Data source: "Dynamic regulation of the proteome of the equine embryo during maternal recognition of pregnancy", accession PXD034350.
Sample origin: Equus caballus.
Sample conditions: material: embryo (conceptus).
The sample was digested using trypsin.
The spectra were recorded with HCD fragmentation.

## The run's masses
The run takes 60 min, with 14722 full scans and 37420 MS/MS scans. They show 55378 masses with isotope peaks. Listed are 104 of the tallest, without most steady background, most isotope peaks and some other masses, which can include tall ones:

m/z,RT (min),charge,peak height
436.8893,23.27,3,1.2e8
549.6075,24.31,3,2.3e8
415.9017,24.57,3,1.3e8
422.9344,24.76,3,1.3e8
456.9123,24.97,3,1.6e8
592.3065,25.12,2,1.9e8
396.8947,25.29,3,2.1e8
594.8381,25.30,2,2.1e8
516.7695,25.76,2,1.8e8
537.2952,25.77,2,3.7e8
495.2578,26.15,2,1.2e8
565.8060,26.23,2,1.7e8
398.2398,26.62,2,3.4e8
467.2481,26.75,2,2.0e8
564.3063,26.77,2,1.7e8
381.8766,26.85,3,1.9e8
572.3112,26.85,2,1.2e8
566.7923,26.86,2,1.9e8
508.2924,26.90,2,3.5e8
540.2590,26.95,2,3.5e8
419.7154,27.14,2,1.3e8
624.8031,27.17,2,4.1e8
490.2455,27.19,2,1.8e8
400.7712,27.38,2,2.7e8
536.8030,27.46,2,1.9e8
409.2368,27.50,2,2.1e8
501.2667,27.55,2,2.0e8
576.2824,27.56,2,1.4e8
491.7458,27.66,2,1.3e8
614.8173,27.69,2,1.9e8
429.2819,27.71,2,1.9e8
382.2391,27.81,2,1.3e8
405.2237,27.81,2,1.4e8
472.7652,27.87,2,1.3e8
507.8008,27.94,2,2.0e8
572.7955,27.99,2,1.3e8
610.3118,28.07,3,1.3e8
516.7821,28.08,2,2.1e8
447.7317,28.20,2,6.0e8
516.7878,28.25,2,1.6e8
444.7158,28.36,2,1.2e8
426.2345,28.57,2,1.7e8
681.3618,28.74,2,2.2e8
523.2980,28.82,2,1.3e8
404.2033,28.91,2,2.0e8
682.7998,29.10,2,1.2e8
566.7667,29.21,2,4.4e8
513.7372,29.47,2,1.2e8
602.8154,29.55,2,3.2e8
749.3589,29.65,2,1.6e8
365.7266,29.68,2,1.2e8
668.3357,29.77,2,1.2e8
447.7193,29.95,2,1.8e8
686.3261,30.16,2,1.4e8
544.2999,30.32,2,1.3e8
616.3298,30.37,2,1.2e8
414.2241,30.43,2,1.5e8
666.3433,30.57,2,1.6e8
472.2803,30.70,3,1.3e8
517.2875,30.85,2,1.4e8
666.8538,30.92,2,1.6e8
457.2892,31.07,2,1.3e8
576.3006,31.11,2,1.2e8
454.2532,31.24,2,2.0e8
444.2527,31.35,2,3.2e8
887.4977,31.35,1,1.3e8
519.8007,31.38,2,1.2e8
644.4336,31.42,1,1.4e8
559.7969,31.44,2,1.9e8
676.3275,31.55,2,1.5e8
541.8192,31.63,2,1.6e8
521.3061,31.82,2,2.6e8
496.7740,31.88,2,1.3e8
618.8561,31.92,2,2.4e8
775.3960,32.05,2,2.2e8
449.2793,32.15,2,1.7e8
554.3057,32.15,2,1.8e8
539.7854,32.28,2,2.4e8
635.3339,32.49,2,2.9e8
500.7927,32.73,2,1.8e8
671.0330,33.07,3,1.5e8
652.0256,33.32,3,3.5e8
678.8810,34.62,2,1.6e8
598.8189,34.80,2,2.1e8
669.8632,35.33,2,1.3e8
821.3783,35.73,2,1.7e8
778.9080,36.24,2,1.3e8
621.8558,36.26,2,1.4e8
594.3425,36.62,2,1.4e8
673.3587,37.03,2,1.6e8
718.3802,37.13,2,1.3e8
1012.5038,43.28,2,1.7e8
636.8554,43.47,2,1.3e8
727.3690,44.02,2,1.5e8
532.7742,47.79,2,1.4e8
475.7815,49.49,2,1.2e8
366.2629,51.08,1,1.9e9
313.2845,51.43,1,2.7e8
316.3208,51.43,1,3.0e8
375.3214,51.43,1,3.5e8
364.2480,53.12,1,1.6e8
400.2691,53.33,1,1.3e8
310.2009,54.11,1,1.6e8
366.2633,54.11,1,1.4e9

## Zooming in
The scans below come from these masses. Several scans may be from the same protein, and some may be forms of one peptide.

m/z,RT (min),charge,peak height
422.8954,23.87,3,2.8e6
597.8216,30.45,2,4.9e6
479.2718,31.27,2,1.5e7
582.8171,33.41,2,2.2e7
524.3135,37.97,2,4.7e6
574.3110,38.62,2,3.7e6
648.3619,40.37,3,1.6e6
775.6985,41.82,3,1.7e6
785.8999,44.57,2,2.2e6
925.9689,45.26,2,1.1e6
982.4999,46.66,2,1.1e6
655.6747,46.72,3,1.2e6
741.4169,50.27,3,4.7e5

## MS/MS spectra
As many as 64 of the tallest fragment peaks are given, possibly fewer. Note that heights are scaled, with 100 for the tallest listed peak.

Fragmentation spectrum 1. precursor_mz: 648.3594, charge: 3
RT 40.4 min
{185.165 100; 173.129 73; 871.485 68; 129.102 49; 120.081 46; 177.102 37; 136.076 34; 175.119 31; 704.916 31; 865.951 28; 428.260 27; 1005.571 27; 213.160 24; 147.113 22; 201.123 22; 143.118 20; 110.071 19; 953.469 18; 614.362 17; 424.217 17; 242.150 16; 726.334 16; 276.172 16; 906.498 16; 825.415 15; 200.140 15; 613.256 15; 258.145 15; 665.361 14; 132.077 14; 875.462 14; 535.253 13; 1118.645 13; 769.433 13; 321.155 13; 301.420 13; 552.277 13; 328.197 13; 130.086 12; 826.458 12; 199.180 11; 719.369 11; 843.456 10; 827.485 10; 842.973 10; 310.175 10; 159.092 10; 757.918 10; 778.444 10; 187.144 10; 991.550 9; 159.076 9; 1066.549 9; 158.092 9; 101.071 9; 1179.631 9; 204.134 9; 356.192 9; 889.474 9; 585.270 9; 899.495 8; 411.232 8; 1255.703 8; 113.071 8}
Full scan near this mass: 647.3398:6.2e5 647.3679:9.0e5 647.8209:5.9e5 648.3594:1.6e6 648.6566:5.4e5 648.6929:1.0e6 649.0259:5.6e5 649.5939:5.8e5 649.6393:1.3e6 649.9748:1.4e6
Candidates, best first:
1) VITDSTAHLVQLLQNYK, almost certain, 99%
Protein: Tripartite motif containing 16 (TRIM16, A0A3Q2H6T2)
Peak annotations: Q immonium (101.071) | H immonium (110.071) | y1-18 (129.102) | y1-17 (130.086) | Y immonium (136.076) | y1 (147.113) | a2 (185.165) | b2 (213.160) | y2 (310.175) | int LQN (356.192) | y3 (424.217) | y4-17 (535.253) | y4 (552.277) | y5 (665.361) | y13^2 (757.918) | y6 (778.444) | b8 (825.415) | y15^2 (865.951) | y7-17 (889.474) | y7 (906.498) | y8 (1005.571) | y9 (1118.645) | y10 (1255.703)

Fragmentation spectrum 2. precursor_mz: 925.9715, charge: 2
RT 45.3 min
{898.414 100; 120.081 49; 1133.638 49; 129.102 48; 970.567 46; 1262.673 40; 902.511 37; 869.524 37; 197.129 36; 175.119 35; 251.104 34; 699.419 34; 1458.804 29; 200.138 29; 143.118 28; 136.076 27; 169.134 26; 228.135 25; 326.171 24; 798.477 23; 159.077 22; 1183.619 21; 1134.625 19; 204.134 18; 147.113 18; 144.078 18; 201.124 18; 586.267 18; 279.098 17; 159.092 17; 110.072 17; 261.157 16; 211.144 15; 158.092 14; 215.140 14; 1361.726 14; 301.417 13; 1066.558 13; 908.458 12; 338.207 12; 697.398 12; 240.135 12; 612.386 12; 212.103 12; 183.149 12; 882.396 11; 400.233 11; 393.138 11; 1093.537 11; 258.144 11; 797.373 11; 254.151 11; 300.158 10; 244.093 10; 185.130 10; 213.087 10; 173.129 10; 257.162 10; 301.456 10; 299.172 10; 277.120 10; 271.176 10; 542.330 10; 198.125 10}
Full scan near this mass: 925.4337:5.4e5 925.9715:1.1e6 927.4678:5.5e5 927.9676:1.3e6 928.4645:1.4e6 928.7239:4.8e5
Candidates, best first:
1) DYNPVEYTAVSVLAGPR, almost certain, 99%
Protein: ADP-ribose pyrophosphatase, mitochondrial (NUDT9, A0A3Q2HZH7)
Peak annotations: Y immonium (136.076) | y1-17 (158.092) | y1 (175.119) | int AVS-18 (240.135) | a2 (251.104) | int AVS (258.144) | b2 (279.098) | int PVE (326.171) | b3 (393.138) | y4 (400.233) | y6 (612.386) | y7 (699.419) | y8 (798.477) | y9 (869.524) | y10 (970.567) | y11 (1133.638) | y12 (1262.673) | y13 (1361.726) | y14 (1458.804)

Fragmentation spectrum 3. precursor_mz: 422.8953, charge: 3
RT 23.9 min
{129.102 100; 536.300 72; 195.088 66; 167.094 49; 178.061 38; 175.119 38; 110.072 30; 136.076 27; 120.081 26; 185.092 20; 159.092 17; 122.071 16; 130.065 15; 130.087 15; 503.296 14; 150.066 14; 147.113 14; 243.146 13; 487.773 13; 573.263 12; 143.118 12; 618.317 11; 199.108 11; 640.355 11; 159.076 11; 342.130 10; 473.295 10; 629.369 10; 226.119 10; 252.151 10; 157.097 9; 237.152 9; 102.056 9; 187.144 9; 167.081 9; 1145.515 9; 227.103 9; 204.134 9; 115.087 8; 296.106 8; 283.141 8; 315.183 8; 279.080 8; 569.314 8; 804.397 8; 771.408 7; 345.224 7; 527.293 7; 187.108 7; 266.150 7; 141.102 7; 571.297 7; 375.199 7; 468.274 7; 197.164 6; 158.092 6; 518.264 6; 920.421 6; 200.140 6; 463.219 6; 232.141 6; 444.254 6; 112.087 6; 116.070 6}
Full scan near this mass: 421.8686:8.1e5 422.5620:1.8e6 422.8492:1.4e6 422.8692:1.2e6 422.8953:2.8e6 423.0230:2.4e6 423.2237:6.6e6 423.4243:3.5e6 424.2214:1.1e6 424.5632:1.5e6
Candidates, best first:
1) GHPSVSLDAARR selected as M+1, almost certain, 99%
Protein: Tripartite motif containing 16 (TRIM16, A0A3Q2H6T2)
Peak annotations: H immonium (110.072) | R-17 immonium (112.087) | y1-17 (158.092) | a2 (167.094) | y1 (175.119) | b2 (195.088) | y4^2 (237.152) | b6^2 (283.141) | y8^2 (444.254) | y4 (473.295) | y9^2 (487.773) | y10-18^2 (527.293) | y10^2 (536.300) | y5-17 (571.297) | y7-17 (771.408)

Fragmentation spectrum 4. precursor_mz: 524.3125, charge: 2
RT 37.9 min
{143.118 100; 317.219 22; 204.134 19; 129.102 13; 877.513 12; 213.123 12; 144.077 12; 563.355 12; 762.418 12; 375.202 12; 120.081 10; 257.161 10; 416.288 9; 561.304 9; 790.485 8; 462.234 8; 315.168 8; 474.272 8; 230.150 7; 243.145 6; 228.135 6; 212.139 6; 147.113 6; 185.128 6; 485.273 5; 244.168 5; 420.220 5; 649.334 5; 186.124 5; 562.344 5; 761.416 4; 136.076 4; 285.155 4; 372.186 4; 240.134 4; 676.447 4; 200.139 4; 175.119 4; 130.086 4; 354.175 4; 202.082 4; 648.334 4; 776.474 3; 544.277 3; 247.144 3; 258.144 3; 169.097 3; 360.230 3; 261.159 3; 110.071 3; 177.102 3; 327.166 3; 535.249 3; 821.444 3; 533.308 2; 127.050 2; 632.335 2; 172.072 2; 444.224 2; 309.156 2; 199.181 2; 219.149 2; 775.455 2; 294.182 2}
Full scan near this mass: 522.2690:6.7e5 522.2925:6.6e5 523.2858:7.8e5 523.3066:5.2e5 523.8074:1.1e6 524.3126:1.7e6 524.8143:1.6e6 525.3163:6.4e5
Candidates, best first:
1) AKGDFIVLGK, highly likely, 90%
2) AKGDIFVLGK, less likely, 10%
These differ by one swap of neighbours.
Protein: Polypeptide N-acetylgalactosaminyltransferase 11 (GALNT11, A0A9L0QZI9)
Peak annotations, taking the likeliest candidate: F immonium (120.081) | y1-18 (129.102) | y1-17 (130.086) | y1 (147.113) | y2-18 (186.124) | b2 (200.139) | y2 (204.134) | b3-17 (240.134) | b3 (257.161) | y3 (317.219) | b4-18 (354.175) | int FIV (360.230) | b4 (372.186) | y4 (416.288) | b6 (632.335)

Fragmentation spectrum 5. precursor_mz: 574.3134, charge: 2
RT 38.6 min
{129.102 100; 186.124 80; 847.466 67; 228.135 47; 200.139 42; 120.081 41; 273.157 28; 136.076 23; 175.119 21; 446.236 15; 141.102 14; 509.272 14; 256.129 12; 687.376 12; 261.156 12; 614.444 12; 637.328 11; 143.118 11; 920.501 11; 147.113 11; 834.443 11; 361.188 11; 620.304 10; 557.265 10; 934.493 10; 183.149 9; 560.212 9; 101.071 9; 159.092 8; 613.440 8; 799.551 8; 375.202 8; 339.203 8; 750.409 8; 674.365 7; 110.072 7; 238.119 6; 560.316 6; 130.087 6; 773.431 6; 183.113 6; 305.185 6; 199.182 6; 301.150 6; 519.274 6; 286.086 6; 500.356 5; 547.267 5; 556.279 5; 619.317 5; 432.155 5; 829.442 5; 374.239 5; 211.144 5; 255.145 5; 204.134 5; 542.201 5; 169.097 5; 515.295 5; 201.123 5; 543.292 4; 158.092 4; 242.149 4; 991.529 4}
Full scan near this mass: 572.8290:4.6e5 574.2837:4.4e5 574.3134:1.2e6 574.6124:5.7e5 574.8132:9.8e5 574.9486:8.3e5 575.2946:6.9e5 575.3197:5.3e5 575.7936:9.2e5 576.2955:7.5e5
Candidates, best first:
1) [+57.0215]-VAFVNWINK, highly likely, 85%
Protein: Plastin 1 (PLS1, F7C0E6)
Peak annotations: F immonium (120.081) | a1 (129.102) | y1-17 (130.087) | y1 (147.113) | W immonium (159.092) | a2 (200.139) | b2 (228.135) | y2 (261.156) | int FVN (361.188) | y3 (374.239) | b3 (375.202) | y4-17 (543.292) | int FVNW (547.267) | y4 (560.316) | y5 (674.365) | y6 (773.431) | y7 (920.501) | y8 (991.529)

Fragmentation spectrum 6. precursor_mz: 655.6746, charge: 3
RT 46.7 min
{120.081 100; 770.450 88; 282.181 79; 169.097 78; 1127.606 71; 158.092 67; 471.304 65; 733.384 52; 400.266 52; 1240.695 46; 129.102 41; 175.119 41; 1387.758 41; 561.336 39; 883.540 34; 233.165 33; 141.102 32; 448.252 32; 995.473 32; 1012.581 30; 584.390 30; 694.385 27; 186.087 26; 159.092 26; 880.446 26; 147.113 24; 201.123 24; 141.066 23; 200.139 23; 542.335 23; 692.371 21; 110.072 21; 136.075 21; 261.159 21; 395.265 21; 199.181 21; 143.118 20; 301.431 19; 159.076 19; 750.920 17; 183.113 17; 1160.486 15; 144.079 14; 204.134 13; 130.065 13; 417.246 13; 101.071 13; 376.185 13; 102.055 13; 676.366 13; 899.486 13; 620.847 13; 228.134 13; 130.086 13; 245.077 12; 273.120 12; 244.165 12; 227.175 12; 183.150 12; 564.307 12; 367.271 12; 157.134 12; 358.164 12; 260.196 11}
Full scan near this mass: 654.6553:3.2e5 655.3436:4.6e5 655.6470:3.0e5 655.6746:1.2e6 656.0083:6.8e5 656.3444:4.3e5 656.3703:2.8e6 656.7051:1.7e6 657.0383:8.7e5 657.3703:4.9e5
Candidates, best first:
1) GTNLLLSAAQDFGDISVSR selected as M+1, almost certain, 99%
Protein: Soluble calcium-activated nucleotidase 1 (CANT1, A0A3Q2IF61)
Peak annotations: Q immonium (101.071) | F immonium (120.081) | b2-18 (141.066) | y1-17 (158.092) | b2 (159.076) | y1 (175.119) | b3 (273.120) | y4 (448.252) | y5 (561.336) | y6 (676.366) | y7 (733.384) | b8 (770.450) | y8 (880.446) | y9 (995.473)

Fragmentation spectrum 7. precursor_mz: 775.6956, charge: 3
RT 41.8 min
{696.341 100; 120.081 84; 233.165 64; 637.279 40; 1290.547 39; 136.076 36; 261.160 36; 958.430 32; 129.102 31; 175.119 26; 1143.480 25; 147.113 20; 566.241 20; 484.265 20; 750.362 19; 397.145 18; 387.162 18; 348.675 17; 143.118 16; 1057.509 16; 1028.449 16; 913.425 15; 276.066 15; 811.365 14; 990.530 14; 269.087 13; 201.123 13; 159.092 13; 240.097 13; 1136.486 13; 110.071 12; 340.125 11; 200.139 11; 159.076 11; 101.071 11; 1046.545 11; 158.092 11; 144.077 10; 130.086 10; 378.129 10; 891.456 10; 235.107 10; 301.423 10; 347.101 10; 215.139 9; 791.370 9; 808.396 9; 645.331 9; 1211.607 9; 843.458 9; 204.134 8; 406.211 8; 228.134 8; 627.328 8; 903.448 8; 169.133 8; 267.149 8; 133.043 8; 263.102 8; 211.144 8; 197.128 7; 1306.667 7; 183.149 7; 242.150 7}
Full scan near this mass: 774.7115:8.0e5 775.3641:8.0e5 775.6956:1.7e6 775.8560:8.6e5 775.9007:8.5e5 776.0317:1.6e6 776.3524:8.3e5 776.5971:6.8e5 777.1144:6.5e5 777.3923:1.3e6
Candidates, best first:
1) QQFLQYAC[+57.0215]DIVFDPDTAHR selected as M+1, highly likely, 90%
Protein: Tripartite motif containing 16 (TRIM16, A0A3Q2H6T2)
Peak annotations: a1 (101.071) | H immonium (110.071) | F immonium (120.081) | C(cam) immonium (133.043) | Y immonium (136.076) | y1-17 (158.092) | y1 (175.119) | int FL-28 (233.165) | int YA (235.107) | b2-17 (240.097) | int LQ (242.150) | int FL (261.160) | int FD (263.102) | int C[+57.0215]D (276.066) | int AC[+57.0215]D (347.101) | y6^2 (348.675) | b3-17 (387.162) | y4 (484.265) | b5-18 (627.328) | b5 (645.331) | y6 (696.341) | b6-17 (791.370) | b6 (808.396) | y7 (811.365) | y8 (958.430) | y9 (1057.509) | b9-18 (1136.486)

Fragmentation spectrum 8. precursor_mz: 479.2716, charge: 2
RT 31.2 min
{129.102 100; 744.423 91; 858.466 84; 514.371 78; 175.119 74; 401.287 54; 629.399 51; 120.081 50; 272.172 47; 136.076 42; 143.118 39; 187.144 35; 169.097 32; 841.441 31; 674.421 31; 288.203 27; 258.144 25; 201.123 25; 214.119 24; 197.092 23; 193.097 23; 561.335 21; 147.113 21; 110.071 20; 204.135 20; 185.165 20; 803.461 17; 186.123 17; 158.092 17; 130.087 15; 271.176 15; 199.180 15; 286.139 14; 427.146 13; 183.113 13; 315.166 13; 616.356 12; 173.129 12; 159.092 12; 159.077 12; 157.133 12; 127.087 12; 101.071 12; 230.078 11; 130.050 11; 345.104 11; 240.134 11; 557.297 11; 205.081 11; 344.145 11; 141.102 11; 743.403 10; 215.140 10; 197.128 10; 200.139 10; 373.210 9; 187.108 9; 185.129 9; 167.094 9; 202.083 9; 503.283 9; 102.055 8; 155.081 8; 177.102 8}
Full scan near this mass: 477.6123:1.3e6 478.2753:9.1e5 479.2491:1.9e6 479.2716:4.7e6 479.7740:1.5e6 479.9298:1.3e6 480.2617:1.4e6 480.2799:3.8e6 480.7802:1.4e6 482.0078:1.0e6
Candidates, best first:
1) VNDDIIIR, almost certain, 99%
Protein: Plastin 1 (PLS1, F7C0E6)
Peak annotations: y1-17 (158.092) | y1 (175.119) | a2 (186.123) | b2-17 (197.092) | b2 (214.119) | y2-17 (271.176) | y2 (288.203) | int DDI (344.145) | int NDD (345.104) | y3 (401.287) | b4-17 (427.146) | y4 (514.371) | y5 (629.399) | y6 (744.423) | y7-17 (841.441) | y7 (858.466)

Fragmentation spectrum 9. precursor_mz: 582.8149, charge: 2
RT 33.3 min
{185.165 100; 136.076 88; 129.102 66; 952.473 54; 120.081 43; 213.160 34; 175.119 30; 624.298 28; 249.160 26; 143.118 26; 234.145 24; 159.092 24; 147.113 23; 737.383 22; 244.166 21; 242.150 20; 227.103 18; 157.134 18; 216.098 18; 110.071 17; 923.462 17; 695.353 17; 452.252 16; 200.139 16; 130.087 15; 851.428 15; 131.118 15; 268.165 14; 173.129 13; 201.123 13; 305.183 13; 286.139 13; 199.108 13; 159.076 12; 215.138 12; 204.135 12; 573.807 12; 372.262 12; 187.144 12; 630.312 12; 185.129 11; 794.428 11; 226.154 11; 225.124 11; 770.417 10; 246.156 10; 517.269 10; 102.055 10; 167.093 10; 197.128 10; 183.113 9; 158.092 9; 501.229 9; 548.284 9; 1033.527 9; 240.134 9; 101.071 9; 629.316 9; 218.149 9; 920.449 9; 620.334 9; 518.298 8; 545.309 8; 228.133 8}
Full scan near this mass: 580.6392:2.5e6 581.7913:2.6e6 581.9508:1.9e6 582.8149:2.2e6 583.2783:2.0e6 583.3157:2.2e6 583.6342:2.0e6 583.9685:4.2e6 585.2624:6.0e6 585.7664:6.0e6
Candidates, best first: no peptide assigned

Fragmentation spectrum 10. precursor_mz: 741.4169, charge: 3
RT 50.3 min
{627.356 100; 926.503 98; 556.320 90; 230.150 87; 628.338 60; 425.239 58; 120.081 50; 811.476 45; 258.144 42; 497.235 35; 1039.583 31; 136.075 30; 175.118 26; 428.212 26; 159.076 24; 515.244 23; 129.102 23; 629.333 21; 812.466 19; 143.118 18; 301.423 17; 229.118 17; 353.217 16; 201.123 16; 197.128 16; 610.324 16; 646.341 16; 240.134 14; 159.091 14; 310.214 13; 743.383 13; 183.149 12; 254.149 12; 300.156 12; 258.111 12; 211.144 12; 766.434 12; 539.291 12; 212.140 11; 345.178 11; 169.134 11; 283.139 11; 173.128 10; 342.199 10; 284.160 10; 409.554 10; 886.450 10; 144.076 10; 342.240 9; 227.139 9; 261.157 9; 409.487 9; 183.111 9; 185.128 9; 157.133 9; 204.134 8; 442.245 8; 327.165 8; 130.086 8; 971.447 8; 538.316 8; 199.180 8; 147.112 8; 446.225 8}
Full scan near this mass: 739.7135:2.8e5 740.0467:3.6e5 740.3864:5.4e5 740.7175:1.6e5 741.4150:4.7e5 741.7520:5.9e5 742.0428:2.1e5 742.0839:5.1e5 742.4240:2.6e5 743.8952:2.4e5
Candidates, best first:
1) [+57.0215]-SISTSLPVLDLIDAIAPNAVR, more likely than not, 75%
Protein: Plastin 1 (PLS1, F7C0E6), if the peptide is right
Peak annotations: int AI-28 (157.133) | int PV-28 (169.134) | int IS-28 (173.128) | y1 (175.118) | int IS-18 (183.111) | int LP-28 (183.149) | int AI (185.128) | int PV (197.128) | int IS (201.123) | int LP (211.144) | int LD (229.118) | a2 (230.150) | b2-18 (240.134) | b2 (258.144) | int APN (283.139) | int IDA (300.156) | int LPV (310.214) | b3-18 (327.165) | int LDL (342.199) | b3 (345.178) | int AIAP (353.217) | int PVLD (425.239) | b4-18 (428.212) | y4-17 (442.245) | b4 (446.225) | b5-18 (515.244) | y5-17 (539.291) | y5 (556.320) | y6-17 (610.324) | y6 (627.356) | b6-18 (628.338) | b6 (646.341) | b7 (743.383) | y8 (811.476) | y9 (926.503) | y10 (1039.583)

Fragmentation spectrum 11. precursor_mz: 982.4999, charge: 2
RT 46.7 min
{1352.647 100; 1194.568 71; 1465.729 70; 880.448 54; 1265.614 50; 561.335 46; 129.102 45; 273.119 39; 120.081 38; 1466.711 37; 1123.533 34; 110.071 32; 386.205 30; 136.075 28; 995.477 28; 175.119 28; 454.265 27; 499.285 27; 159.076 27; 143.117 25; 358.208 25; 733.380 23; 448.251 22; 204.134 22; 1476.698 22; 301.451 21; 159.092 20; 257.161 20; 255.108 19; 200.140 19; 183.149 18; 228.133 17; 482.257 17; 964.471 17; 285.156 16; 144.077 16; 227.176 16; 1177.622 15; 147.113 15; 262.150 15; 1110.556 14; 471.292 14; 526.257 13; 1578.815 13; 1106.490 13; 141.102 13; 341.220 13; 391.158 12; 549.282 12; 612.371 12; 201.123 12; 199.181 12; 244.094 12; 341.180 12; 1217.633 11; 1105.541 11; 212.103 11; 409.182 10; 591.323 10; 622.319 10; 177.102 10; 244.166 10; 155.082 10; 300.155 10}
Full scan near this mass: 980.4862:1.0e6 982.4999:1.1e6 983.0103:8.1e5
Candidates, best first:
1) GTNLLLSAAQDFGDISVSR, highly likely, 90%
Protein: Soluble calcium-activated nucleotidase 1 (CANT1, A0A3Q2IF61)
Peak annotations: F immonium (120.081) | b2 (159.076) | y1 (175.119) | int LL-28 (199.181) | int NL-28 (200.140) | int LS (201.123) | int LL (227.176) | int NL (228.133) | int QD (244.094) | b3-18 (255.108) | y2 (262.150) | b3 (273.119) | int NLL (341.220) | a4 (358.208) | b4 (386.205) | int QDF (391.158) | y4 (448.251) | a5 (471.292) | b5-17 (482.257) | b5 (499.285) | y5 (561.335) | b6 (612.371) | y7 (733.380) | y8 (880.448) | y9 (995.477) | y10 (1123.533) | y11 (1194.568) | y12 (1265.614) | y13 (1352.647) | y14 (1465.729) | y15 (1578.815)

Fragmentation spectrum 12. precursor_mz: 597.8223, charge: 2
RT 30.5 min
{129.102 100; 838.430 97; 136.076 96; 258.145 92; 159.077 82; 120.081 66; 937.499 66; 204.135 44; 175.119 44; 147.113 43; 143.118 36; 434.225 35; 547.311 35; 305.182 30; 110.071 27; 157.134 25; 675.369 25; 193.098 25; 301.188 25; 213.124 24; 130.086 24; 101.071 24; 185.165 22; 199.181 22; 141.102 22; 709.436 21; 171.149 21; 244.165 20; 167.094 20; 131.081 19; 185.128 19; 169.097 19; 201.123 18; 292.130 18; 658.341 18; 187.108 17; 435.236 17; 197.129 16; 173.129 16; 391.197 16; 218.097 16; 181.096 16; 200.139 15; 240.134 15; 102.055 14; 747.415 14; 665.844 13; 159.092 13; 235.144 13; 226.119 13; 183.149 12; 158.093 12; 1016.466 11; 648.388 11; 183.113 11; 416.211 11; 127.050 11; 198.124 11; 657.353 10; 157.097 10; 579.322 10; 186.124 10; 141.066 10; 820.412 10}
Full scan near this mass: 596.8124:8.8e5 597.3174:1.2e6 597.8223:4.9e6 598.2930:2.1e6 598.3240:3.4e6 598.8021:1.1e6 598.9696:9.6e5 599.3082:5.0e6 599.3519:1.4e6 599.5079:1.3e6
Candidates, best first:
1) TGVVYQIEGTK, almost certain, 98%
Protein: Soluble calcium-activated nucleotidase 1 (CANT1, A0A3Q2IF61)
Peak annotations: Q immonium (101.071) | E immonium (102.055) | y1-18 (129.102) | y1-17 (130.086) | a2 (131.081) | Y immonium (136.076) | b2-18 (141.066) | y1 (147.113) | int GV (157.097) | b2 (159.077) | b3-18 (240.134) | b3 (258.145) | int YQ (292.130) | y3 (305.182) | int VYQ (391.197) | y4-18 (416.211) | y4 (434.225) | y5 (547.311) | y6-18 (657.353) | y6-17 (658.341) | y6 (675.369) | y7-18 (820.412) | y7 (838.430) | y8 (937.499)

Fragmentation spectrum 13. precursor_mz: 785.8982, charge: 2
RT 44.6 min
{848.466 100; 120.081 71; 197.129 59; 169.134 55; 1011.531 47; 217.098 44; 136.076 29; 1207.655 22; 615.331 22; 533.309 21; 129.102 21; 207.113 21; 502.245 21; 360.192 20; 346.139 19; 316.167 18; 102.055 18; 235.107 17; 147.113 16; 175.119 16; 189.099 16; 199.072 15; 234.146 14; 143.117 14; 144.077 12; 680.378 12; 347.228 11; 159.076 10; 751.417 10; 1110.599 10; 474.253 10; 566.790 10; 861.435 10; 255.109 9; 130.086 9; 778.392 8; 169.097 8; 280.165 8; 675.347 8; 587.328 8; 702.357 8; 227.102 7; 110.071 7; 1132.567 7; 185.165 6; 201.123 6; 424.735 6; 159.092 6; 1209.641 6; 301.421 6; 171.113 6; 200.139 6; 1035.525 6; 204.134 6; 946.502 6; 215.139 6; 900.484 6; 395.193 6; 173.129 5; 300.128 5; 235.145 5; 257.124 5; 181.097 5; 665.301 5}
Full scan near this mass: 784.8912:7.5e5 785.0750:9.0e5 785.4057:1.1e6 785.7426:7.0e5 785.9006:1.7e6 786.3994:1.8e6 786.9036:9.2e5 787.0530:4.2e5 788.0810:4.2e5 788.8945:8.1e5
Candidates, best first:
1) FSEPVYPAFWLSK, almost certain, 99%
Protein: Tripartite motif containing 16 (TRIM16, A0A3Q2H6T2)
Peak annotations: E immonium (102.055) | F immonium (120.081) | y1-18 (129.102) | y1-17 (130.086) | Y immonium (136.076) | y1 (147.113) | W immonium (159.092) | int PA (169.097) | int PV-28 (169.134) | int LS-28 (173.129) | int PV (197.129) | int LS (201.123) | a2 (207.113) | b2-18 (217.098) | int EP (227.102) | y2 (234.146) | b2 (235.107) | int PAF (316.167) | b3-18 (346.139) | y3 (347.228) | int PVY (360.192) | y7^2 (424.735) | int PAFW (502.245) | y4 (533.309) | int PAFWL (615.331) | int PVYPAF (675.347) | y5 (680.378) | int PAFWLS (702.357) | y6 (751.417) | y7 (848.466) | y8 (1011.531) | y9 (1110.599) | y10 (1207.655)

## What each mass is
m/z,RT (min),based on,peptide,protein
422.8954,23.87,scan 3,GHPSVSLDAARR selected as M+1,TRIM16
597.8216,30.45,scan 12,TGVVYQIEGTK,CANT1
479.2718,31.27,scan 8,VNDDIIIR,PLS1
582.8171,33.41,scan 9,unknown,-
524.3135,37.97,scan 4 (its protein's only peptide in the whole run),AKGDFIVLGK,GALNT11 (rests on one peptide)
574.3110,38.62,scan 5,[+57.0215]-VAFVNWINK,PLS1
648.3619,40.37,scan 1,VITDSTAHLVQLLQNYK,TRIM16
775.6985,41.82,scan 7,QQFLQYAC[+57.0215]DIVFDPDTAHR selected as M+1,TRIM16
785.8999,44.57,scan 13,FSEPVYPAFWLSK,TRIM16
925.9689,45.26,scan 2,DYNPVEYTAVSVLAGPR,NUDT9
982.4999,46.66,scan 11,GTNLLLSAAQDFGDISVSR,CANT1
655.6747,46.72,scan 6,GTNLLLSAAQDFGDISVSR selected as M+1,CANT1
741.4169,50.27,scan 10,[+57.0215]-SISTSLPVLDLIDAIAPNAVR (uncertain),"PLS1, if the peptide is right"

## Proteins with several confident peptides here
- Scans 1, 3, 7 and 13: 4 peptides of Tripartite motif containing 16 (TRIM16, A0A3Q2H6T2). These scans cover residues 132-143, 286-302, 339-357 and 499-511 of its 537 residues.
- Scans 5 and 8: 2 peptides of Plastin 1 (PLS1, F7C0E6). These scans cover residues 126-134 and 525-532 of its 637 residues. Scan 10 may belong here too.
- Scans 6, 11 and 12: 2 peptides of Soluble calcium-activated nucleotidase 1 (CANT1, A0A3Q2IF61). These scans cover residues 218-228 and 350-368 of its 435 residues.